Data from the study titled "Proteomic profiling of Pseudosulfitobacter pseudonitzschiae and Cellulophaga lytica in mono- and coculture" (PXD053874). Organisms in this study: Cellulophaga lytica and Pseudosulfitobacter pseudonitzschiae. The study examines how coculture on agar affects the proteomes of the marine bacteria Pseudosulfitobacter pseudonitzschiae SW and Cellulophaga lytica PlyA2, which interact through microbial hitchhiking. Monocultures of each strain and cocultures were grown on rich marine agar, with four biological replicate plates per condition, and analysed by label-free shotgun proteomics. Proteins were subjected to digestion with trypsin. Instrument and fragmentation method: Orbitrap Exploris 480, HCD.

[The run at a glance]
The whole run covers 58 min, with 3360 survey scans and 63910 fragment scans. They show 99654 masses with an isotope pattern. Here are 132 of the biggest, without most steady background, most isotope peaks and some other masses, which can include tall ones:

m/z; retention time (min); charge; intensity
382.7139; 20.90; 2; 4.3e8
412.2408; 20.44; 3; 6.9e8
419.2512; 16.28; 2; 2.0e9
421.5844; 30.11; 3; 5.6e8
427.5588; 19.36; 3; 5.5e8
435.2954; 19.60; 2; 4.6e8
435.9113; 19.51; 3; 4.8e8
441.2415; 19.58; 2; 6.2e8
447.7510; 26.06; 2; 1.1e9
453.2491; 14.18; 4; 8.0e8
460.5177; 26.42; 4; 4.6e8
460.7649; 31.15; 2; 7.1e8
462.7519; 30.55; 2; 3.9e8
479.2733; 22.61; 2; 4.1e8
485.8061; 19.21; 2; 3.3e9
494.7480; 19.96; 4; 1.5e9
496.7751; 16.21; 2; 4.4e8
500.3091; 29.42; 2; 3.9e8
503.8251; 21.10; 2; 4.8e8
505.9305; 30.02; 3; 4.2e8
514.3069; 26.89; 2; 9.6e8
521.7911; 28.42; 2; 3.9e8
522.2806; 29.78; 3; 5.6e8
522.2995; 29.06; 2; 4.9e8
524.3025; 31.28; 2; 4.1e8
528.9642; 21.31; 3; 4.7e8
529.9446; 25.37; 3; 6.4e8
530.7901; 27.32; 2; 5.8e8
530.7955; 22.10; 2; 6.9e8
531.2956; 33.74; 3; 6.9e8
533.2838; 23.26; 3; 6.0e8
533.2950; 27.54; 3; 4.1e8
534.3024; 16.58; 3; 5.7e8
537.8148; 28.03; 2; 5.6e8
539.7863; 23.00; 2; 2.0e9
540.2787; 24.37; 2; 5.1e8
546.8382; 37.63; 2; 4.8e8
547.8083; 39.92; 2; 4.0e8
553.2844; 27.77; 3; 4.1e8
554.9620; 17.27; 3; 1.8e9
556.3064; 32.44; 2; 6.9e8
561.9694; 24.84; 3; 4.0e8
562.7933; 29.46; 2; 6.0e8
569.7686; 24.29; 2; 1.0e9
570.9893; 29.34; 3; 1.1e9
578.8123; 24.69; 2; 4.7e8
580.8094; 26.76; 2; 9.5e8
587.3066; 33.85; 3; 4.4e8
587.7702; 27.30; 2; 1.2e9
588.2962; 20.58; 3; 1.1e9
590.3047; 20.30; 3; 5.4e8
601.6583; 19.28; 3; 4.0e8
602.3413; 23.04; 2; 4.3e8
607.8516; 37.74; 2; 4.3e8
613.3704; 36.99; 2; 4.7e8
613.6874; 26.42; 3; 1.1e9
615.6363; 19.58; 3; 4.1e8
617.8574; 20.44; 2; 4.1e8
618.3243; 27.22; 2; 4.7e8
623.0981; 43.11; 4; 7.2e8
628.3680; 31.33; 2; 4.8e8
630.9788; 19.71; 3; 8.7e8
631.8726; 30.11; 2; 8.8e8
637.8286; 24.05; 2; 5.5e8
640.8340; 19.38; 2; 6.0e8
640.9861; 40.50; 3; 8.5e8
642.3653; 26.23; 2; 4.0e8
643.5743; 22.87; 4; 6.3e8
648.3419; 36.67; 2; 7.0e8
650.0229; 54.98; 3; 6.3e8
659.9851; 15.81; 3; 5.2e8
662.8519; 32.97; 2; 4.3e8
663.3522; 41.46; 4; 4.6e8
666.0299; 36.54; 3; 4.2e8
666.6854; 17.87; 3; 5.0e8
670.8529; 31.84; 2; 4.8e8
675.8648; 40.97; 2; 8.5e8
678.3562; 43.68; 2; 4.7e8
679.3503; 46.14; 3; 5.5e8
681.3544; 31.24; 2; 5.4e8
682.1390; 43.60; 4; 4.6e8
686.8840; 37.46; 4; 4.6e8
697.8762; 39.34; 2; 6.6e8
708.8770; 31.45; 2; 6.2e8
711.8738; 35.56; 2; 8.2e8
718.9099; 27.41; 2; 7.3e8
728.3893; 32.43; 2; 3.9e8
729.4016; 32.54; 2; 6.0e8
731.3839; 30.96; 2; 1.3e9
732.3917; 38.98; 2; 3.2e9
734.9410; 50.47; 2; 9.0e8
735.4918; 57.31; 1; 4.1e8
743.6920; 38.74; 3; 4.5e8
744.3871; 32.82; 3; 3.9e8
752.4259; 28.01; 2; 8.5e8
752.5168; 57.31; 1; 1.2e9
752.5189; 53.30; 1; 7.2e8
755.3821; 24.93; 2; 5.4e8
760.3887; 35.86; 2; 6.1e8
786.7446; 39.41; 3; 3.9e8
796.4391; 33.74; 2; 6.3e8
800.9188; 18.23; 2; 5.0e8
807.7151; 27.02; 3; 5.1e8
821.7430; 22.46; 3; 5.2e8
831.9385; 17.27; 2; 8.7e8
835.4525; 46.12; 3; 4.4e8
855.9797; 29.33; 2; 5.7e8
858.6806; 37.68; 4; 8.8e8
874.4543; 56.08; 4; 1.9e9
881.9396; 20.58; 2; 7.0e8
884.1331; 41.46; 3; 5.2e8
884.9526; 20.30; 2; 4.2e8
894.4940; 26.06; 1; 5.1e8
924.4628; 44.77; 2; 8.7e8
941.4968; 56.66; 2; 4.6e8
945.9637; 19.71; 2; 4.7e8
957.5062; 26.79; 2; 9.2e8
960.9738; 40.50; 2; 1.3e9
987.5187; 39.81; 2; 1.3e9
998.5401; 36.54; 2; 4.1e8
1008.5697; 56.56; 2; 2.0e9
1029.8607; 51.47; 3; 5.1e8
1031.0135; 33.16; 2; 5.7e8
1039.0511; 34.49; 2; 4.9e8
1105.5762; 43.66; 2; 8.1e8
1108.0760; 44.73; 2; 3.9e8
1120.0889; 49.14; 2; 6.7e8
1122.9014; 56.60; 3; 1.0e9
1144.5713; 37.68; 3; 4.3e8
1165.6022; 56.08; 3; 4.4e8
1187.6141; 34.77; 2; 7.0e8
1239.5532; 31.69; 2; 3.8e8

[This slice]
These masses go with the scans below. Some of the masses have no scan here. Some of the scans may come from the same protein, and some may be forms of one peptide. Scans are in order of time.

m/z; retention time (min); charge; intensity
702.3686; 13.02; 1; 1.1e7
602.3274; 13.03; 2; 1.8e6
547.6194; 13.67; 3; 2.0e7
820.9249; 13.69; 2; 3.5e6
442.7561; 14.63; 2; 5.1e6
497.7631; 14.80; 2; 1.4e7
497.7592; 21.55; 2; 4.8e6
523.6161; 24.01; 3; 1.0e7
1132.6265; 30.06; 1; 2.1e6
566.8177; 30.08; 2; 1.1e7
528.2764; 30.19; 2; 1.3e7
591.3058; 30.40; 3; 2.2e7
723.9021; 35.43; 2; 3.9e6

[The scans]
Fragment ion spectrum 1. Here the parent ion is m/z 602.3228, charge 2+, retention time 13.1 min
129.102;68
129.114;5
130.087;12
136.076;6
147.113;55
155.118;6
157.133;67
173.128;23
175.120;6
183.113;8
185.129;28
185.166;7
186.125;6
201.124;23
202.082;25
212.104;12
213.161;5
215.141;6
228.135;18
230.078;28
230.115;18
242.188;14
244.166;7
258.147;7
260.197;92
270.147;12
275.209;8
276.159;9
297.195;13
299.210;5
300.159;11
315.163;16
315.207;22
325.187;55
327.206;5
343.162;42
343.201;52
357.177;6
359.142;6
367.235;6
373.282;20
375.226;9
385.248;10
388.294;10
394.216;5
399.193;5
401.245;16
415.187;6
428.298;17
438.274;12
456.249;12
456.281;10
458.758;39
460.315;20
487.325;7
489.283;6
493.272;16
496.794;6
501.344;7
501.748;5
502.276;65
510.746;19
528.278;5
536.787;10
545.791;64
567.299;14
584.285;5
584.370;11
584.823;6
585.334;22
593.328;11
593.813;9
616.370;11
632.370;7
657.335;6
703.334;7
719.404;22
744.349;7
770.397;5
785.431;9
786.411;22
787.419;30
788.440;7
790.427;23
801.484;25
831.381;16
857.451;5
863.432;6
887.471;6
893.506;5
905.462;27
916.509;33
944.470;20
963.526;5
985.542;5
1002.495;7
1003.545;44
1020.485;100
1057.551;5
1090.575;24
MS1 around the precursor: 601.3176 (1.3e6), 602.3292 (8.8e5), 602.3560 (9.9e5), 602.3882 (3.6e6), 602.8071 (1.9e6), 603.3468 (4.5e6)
Sequence: none found

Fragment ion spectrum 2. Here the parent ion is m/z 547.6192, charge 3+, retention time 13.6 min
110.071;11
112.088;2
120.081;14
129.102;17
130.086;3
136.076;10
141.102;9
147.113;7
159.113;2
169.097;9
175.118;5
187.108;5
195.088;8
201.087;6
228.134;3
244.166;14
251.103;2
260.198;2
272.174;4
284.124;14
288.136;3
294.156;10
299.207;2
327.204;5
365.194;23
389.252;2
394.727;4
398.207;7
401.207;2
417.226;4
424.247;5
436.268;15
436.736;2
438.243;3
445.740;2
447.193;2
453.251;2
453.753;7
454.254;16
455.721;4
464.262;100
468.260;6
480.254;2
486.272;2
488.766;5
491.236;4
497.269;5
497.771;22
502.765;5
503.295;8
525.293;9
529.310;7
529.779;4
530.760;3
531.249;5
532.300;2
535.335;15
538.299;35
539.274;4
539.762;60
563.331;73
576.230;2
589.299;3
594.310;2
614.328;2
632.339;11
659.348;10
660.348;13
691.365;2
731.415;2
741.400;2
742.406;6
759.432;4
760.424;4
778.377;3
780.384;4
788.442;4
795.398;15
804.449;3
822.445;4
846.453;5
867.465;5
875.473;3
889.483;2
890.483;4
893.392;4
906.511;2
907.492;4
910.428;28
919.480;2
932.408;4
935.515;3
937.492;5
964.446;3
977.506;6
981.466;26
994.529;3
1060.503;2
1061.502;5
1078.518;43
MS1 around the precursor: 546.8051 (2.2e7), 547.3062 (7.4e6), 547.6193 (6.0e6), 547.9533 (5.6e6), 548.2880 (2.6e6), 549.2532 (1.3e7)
Sequence: HGVAVVPADYENNKK
ID confidence: 0.99
From: Aminopeptidase (Celly_1041, F0RER5)
Fragment annotation:
b5 464.262
b6 563.331
y9++ 539.762
y9 1078.518
y7 910.428
y8 981.466
b4 365.194
y1-H2O 129.102
a6 535.335
y6 795.398
a5 436.268
PAD internal 284.124
imm H 110.071
y5 632.339
imm Y 136.076
b3 294.156
PA-CO internal 141.102
PA internal 169.097
y4 503.295
b2 195.088
y1 147.113
y6++ 398.207
y9-NH3++ 531.249
y9-NH3 1061.502
b9 846.453
GVAV internal 327.204
y7-NH3 893.392
y8++ 491.236
y7++ 455.721
y9-H2O++ 530.760
GVA internal 228.134
y8-NH3 964.446
y10++ 589.299
y6-NH3 778.377
y1-NH3 130.086
y9-H2O 1060.503
PADYE internal 576.230
y5-H2O 614.328
y3 389.252
y4-NH3 486.272
b8 731.415

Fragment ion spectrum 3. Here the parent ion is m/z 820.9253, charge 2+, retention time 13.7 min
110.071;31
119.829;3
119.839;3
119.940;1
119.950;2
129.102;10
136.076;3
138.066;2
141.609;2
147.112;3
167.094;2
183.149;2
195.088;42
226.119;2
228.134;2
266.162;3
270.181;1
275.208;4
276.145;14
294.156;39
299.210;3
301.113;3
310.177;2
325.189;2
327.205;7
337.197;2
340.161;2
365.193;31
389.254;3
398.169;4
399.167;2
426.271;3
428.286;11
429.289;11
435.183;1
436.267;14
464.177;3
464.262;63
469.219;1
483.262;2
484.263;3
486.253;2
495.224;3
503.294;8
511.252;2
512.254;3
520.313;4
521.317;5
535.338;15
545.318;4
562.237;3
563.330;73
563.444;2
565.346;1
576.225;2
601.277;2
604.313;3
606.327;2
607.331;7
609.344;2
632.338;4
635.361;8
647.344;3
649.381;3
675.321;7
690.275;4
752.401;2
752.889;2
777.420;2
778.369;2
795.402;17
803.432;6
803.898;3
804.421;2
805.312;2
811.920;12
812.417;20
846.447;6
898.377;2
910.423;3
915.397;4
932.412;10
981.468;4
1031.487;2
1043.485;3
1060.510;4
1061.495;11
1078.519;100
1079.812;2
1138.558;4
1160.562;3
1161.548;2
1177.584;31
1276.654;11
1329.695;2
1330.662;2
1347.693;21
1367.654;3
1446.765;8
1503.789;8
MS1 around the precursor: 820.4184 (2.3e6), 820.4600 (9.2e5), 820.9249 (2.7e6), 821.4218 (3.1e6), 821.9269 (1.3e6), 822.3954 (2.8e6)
The same neutral mass as scan 2, at another charge and at about the same time. The peaks in common include scan 2's y1, y3, y4, y5, y6, y7, y8 and y9.
Sequence: HGVAVVPADYENNKK
ID confidence: 0.99
From: Aminopeptidase (Celly_1041, F0RER5)
Fragment annotation:
y9 1078.519
b6 563.330
b5 464.262
b2 195.088
b3 294.156
y10 1177.584
imm H 110.071
b4 365.193
y12 1347.693
prec-NH3++ 812.417
y6 795.402
a6 535.338
a5 436.267
b3-H2O 276.145
prec-H2O++ 811.920
y9-NH3 1061.495
y11 1276.654
y1-H2O 129.102
y14 1503.789
y13 1446.765
y4 503.294
GVAV internal 327.205
b9 846.447
b11 1138.558
y5 632.338
y8 981.468
y2 275.208
y9-H2O 1060.510
PADYEN internal 690.275
b6-H2O 545.318
a3 266.162
y3 389.254
imm Y 136.076
y1 147.112
y10-NH3 1160.562
y7 910.423
a2 167.094
y12-NH3 1330.662
y14++ 752.401
a4 337.197
y6-NH3 778.369
GVA internal 228.134
VAV internal 270.181

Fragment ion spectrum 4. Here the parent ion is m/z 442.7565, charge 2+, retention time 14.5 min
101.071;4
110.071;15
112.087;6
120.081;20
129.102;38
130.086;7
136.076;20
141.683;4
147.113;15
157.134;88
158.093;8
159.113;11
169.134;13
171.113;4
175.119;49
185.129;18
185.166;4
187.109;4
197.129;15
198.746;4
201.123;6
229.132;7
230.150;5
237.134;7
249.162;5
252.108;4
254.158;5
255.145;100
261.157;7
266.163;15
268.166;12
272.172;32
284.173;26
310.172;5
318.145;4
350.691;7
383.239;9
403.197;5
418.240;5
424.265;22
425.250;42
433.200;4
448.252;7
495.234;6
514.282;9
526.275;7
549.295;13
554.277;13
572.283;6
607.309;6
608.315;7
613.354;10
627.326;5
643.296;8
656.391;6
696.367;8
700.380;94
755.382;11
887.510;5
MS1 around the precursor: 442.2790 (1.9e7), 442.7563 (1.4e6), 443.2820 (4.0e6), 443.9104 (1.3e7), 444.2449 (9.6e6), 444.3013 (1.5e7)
Sequence: AISVMVHK
ID confidence: 0.98
From: Aminopeptidase (Celly_1041, F0RER5)
Fragment annotation:
y6 700.380
a2 157.134
y1-H2O 129.102
y2 284.173
b2 185.129
y2-H2O 266.163
imm H 110.071
y1 147.113
y5 613.354
y4 514.282
y3 383.239
y1-NH3 130.086
y6++ 350.691

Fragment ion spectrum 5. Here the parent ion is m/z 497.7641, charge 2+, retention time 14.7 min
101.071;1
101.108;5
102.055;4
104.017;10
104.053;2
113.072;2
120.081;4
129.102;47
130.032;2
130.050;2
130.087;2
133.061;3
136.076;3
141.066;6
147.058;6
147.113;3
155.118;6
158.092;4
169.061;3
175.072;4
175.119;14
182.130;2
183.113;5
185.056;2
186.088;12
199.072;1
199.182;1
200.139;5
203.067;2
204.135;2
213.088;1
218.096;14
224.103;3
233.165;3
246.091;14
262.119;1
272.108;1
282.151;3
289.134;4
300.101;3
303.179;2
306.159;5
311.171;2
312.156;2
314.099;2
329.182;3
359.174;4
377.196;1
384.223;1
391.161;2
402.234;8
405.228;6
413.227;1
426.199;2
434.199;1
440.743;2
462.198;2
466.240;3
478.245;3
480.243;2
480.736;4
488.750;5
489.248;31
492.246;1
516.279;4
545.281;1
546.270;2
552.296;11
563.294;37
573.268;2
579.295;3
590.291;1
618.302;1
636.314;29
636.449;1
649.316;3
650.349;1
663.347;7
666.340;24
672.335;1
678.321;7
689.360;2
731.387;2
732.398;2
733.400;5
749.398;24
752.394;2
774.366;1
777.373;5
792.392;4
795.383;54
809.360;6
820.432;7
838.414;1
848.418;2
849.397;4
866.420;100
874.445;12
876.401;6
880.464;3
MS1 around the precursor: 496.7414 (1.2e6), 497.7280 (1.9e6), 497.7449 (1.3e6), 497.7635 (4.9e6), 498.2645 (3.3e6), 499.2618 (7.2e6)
Sequence: KAENFVMR
ID confidence: 0.99
From: Aminopeptidase (Celly_1041, F0RER5)
Fragment annotation:
y7 866.420
y6 795.383
prec-NH3++ 489.248
y5 666.340
y1 175.119
y4 552.296
y3 405.228
a1 101.108
b2 200.139
y2 306.159
y6-H2O 777.373
b2-NH3 183.113
y1-NH3 158.092
y2-NH3 289.134
imm F 120.081
imm E 102.055
y7-NH3 849.397
b3 329.182
y5-NH3 649.316
b3-H2O 311.171
imm M 104.053
b4-NH3 426.199
b6 689.360
b2-H2O 182.130
ENF internal 391.161
b3-NH3 312.156
b5-NH3 573.268
AENF internal 462.198
b6-NH3 672.335
b5 590.291
NF internal 262.119
Apparently also in the isolation window: DSEFNPTGK, 2+, precursor 497.73. Ions: y1 147.113, b2 203.067, y2 204.135, y4 402.234, y5 516.279, y6 663.347, y7 792.392

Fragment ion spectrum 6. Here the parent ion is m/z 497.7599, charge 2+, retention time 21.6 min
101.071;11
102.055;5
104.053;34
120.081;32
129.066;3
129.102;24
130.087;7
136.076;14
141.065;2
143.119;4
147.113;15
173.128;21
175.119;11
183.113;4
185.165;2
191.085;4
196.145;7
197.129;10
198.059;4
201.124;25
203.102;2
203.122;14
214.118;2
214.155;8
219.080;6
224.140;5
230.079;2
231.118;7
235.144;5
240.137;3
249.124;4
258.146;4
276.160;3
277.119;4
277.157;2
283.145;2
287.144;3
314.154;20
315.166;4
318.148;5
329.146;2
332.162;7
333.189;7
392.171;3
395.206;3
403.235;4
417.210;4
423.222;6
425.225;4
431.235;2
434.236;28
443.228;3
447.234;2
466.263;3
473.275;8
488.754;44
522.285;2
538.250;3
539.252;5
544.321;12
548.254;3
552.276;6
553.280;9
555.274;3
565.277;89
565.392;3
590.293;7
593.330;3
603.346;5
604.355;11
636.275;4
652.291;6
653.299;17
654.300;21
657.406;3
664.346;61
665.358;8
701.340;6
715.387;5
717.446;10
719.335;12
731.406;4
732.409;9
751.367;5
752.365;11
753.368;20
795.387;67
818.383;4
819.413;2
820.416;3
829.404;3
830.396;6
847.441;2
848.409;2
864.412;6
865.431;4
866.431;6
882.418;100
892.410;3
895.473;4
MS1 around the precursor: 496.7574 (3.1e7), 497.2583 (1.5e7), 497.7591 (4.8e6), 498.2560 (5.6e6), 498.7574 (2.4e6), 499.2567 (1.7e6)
The same precursor as scan 5, but 7 min later. Recurring here: that scan's b5, y1, y6 and y7.
Sequence: KAENFVMR
ID confidence: 0.90
From: Aminopeptidase (Celly_1041, F0RER5)
Fragment annotation:
y6 795.387
prec-H2O++ 488.754
imm M 104.053
imm F 120.081
y1 175.119
b5 590.293
y7 866.431
imm E 102.055
b2-NH3 183.113
b4-H2O 425.225
b4 443.228
b5-NH3++ 287.144
b7 820.416
y7-H2O 848.409

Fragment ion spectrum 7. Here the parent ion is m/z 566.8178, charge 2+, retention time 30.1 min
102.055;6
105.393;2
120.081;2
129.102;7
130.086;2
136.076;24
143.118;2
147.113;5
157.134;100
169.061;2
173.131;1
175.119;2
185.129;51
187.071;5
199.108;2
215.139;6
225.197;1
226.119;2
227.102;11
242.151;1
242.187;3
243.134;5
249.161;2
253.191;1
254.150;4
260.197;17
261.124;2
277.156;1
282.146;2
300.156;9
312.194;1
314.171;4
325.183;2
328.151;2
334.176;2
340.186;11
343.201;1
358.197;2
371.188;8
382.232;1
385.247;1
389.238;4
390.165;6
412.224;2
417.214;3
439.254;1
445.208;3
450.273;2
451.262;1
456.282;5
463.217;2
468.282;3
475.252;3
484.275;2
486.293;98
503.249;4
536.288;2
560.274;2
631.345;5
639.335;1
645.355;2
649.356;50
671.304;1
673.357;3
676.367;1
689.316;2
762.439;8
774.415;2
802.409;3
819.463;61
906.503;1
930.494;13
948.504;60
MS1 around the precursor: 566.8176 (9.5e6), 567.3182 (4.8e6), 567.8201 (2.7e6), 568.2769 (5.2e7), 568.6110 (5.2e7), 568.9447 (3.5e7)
Sequence: ALEGIYPELK
ID confidence: 0.99
From: Aminopeptidase (Celly_1041, F0RER5)
Fragment annotation:
a2 157.134
y4 486.293
y7 819.463
y8 948.504
b2 185.129
y5 649.356
imm Y 136.076
y2 260.197
y8-H2O 930.494
PEL internal 340.186
PE internal 227.102
LEG internal 300.156
y6 762.439
y1-H2O 129.102
YPE internal 390.165
imm E 102.055
LE-CO internal 215.139
y1 147.113
LE internal 243.134
y5-H2O 631.345
a5 456.282
EG internal 187.071
b3 314.171
y3 389.238
IYPE internal 503.249
y4-H2O 468.282
y2-H2O 242.187
PE-CO internal 199.108
y5++ 325.183
YP internal 261.124
GIY internal 334.176
y1-NH3 130.086
LEG-H2O internal 282.146
EGIY internal 463.217
b5 484.275
EG-H2O internal 169.061
IY-CO internal 249.161
IY internal 277.156

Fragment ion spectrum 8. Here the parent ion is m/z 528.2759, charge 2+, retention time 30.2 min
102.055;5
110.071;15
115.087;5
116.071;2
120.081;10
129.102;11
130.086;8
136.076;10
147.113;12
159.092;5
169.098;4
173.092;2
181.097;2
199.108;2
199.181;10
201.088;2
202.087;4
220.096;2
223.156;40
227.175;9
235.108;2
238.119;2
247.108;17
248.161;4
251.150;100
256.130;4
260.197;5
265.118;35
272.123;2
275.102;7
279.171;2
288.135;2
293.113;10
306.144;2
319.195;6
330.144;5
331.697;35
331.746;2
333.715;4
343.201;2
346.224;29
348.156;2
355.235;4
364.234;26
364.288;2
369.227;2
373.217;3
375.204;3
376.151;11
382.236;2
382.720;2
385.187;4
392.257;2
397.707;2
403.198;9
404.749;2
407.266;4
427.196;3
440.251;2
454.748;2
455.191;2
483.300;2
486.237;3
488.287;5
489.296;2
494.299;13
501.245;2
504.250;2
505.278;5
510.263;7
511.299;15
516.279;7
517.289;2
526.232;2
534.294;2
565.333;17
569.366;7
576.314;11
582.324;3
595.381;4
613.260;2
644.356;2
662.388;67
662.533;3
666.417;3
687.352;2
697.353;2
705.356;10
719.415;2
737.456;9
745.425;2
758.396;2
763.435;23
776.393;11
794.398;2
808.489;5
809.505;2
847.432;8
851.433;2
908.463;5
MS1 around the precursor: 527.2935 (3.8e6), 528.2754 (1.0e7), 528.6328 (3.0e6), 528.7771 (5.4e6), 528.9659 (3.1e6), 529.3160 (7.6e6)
Sequence: EYTPASFLK
ID confidence: 0.99
From: Aminopeptidase (Celly_1041, F0RER5)
Fragment annotation:
y6 662.388
a2 265.118
y6++ 331.697
y7 763.435
y5 565.333
y4 494.299
y1 147.113
y1-H2O 129.102
b3-H2O 376.151
b2 293.113
imm Y 136.076
imm F 120.081
PASF internal 403.198
y1-NH3 130.086
b2-H2O 275.102
PASFL internal 516.279
y2 260.197
a1 102.055
y3 407.266
PAS internal 256.130
y7-H2O++ 373.217
PAS-H2O internal 238.119
y7-H2O 745.425
y8-H2O++ 454.748
ASF-H2O internal 288.135
ASF internal 306.144

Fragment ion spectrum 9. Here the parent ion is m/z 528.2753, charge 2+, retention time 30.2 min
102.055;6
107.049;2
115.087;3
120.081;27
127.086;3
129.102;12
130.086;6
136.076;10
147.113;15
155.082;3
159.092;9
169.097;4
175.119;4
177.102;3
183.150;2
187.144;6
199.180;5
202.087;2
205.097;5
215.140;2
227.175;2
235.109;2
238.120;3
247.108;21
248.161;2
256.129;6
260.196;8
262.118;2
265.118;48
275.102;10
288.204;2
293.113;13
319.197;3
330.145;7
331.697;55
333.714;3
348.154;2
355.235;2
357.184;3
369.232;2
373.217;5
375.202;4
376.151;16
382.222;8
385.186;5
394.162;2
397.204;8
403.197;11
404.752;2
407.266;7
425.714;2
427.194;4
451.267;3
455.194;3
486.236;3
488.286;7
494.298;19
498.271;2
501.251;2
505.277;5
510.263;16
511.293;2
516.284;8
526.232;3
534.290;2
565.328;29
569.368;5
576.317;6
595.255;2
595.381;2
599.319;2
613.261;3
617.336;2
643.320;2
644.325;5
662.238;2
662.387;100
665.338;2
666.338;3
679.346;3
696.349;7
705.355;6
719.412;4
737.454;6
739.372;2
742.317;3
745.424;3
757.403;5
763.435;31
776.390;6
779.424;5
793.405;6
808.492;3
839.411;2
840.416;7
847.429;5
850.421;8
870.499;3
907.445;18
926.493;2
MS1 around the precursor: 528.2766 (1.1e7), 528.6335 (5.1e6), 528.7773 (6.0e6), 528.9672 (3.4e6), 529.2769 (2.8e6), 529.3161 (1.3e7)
The same precursor as scan 8 and at about the same time. Recurring here: scan 8's y1, y2, y3, y4, y5, y6, y6++ and y7.
Sequence: EYTPASFLK
ID confidence: 0.99
From: Aminopeptidase (Celly_1041, F0RER5)
Fragment annotation:
y6 662.387
y6++ 331.697
a2 265.118
y7 763.435
y5 565.328
imm F 120.081
y4 494.298
b3-H2O 376.151
y1 147.113
b2 293.113
y1-H2O 129.102
PASF internal 403.197
imm Y 136.076
b2-H2O 275.102
PASFL internal 516.284
y2 260.196
y7++ 382.222
y3 407.266
y1-NH3 130.086
a1 102.055
PAS internal 256.129
y7-H2O++ 373.217
PA internal 169.097
y7-H2O 745.424
PAS-H2O internal 238.120
y8 926.493
SF internal 235.109
b3 394.162

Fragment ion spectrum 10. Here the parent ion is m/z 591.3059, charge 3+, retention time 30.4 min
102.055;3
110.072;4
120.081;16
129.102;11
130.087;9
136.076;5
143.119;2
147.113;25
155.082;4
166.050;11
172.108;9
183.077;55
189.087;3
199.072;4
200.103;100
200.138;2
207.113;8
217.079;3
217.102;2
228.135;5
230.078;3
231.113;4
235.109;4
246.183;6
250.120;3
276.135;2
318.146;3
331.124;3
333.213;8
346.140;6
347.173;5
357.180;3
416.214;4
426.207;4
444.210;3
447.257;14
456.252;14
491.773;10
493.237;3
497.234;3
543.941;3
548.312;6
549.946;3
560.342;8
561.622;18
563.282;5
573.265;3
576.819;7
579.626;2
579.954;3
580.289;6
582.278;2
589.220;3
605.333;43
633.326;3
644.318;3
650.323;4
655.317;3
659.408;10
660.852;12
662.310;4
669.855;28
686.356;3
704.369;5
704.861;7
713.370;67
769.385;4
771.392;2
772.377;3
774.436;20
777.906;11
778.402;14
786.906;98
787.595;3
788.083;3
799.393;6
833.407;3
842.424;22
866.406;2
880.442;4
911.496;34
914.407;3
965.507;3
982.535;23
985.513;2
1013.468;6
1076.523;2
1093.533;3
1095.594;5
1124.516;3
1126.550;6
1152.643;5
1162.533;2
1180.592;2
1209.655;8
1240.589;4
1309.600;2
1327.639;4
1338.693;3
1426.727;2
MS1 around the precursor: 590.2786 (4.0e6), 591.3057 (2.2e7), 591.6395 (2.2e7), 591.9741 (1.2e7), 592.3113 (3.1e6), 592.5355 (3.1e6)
Sequence: AQFSEGGLAHDVINSVK
ID confidence: 0.99
From: Aminopeptidase (Celly_1041, F0RER5)
Fragment annotation:
b2 200.103
y15++ 786.906
y14++ 713.370
b2-NH3 183.077
y12++ 605.333
y8 911.496
y13++ 669.855
y1 147.113
y9 982.535
y16-NH3++ 842.424
y7 774.436
imm F 120.081
y8++ 456.252
y15-H2O++ 13C 778.402
y4 447.257
y13-H2O++ 660.852
y15-H2O++ 777.906
y1-H2O 129.102
y6 659.408
y9++ 491.773
y1-NH3 130.087
a2 172.108
y5 560.342
y12 1209.655
y3 333.213
FS-CO internal 207.113
y14-NH3++ 704.861
y11++ 576.819
y2 246.183
y10++ 548.312
y14-H2O++ 704.369
b3 347.173
IN internal 228.135
y11 1152.643
FS internal 235.109
imm H 110.072
imm E 102.055
y13 1338.693
SEGG internal 331.124
y9-NH3 965.507
IN-CO internal 200.138
QF internal 276.135

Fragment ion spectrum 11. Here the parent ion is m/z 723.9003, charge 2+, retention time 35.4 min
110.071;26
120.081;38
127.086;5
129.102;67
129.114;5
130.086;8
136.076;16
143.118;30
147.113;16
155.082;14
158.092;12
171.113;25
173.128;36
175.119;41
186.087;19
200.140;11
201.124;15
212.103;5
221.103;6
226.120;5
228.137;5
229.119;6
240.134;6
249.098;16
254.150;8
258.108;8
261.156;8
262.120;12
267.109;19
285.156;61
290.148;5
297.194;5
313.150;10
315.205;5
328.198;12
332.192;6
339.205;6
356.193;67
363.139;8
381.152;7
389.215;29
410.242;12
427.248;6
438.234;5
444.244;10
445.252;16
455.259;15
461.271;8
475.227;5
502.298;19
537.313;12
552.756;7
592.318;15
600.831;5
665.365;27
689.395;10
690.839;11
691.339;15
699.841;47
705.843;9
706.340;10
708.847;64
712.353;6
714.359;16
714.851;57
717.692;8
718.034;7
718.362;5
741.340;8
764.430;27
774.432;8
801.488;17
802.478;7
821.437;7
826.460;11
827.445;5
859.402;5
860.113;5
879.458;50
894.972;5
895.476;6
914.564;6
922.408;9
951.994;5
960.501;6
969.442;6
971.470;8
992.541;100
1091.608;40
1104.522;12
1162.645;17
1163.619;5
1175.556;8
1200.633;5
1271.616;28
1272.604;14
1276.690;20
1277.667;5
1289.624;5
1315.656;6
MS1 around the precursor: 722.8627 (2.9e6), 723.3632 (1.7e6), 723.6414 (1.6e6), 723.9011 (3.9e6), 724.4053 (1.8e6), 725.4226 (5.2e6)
Sequence: AVNAVLDVYLGANK
ID confidence: 0.99
From: Aminopeptidase (Celly_1041, F0RER5)
Fragment annotation:
y9 992.541
y1-H2O 129.102
b4 356.193
b3 285.156
y8 879.458
y10 1091.608
a2 143.118
y4 389.215
y7 764.430
y6 665.365
b2 171.113
y12 1276.690
y5 502.298
y11 1162.645
y1 147.113
imm Y 136.076
b5 455.259
a4 328.198
y1-NH3 130.086
y2 261.156
y3 332.192
b5-NH3 438.234

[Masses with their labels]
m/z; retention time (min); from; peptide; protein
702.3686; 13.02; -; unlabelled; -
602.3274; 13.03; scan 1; unlabelled; -
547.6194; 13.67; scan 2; HGVAVVPADYENNKK; Aminopeptidase (F0RER5)
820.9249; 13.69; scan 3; HGVAVVPADYENNKK; Aminopeptidase (F0RER5)
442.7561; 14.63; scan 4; AISVMVHK; Aminopeptidase (F0RER5)
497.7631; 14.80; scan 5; KAENFVMR; Aminopeptidase (F0RER5)
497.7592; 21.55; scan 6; KAENFVMR; Aminopeptidase (F0RER5)
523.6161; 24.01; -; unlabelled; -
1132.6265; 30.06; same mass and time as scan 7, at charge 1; ALEGIYPELK; Aminopeptidase (F0RER5)
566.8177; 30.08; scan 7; ALEGIYPELK; Aminopeptidase (F0RER5)
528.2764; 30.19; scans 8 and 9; EYTPASFLK; Aminopeptidase (F0RER5)
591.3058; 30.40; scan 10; AQFSEGGLAHDVINSVK; Aminopeptidase (F0RER5)
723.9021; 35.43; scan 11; AVNAVLDVYLGANK; Aminopeptidase (F0RER5)

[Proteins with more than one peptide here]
- Scans 2, 3, 4, 5, 6, 7, 8, 9, 10 and 11: 7 peptides of Aminopeptidase (Celly_1041, F0RER5). These scans cover residues 81-88, 92-108, 159-172, 181-189, 263-287 and 353-360 of its 373 residues.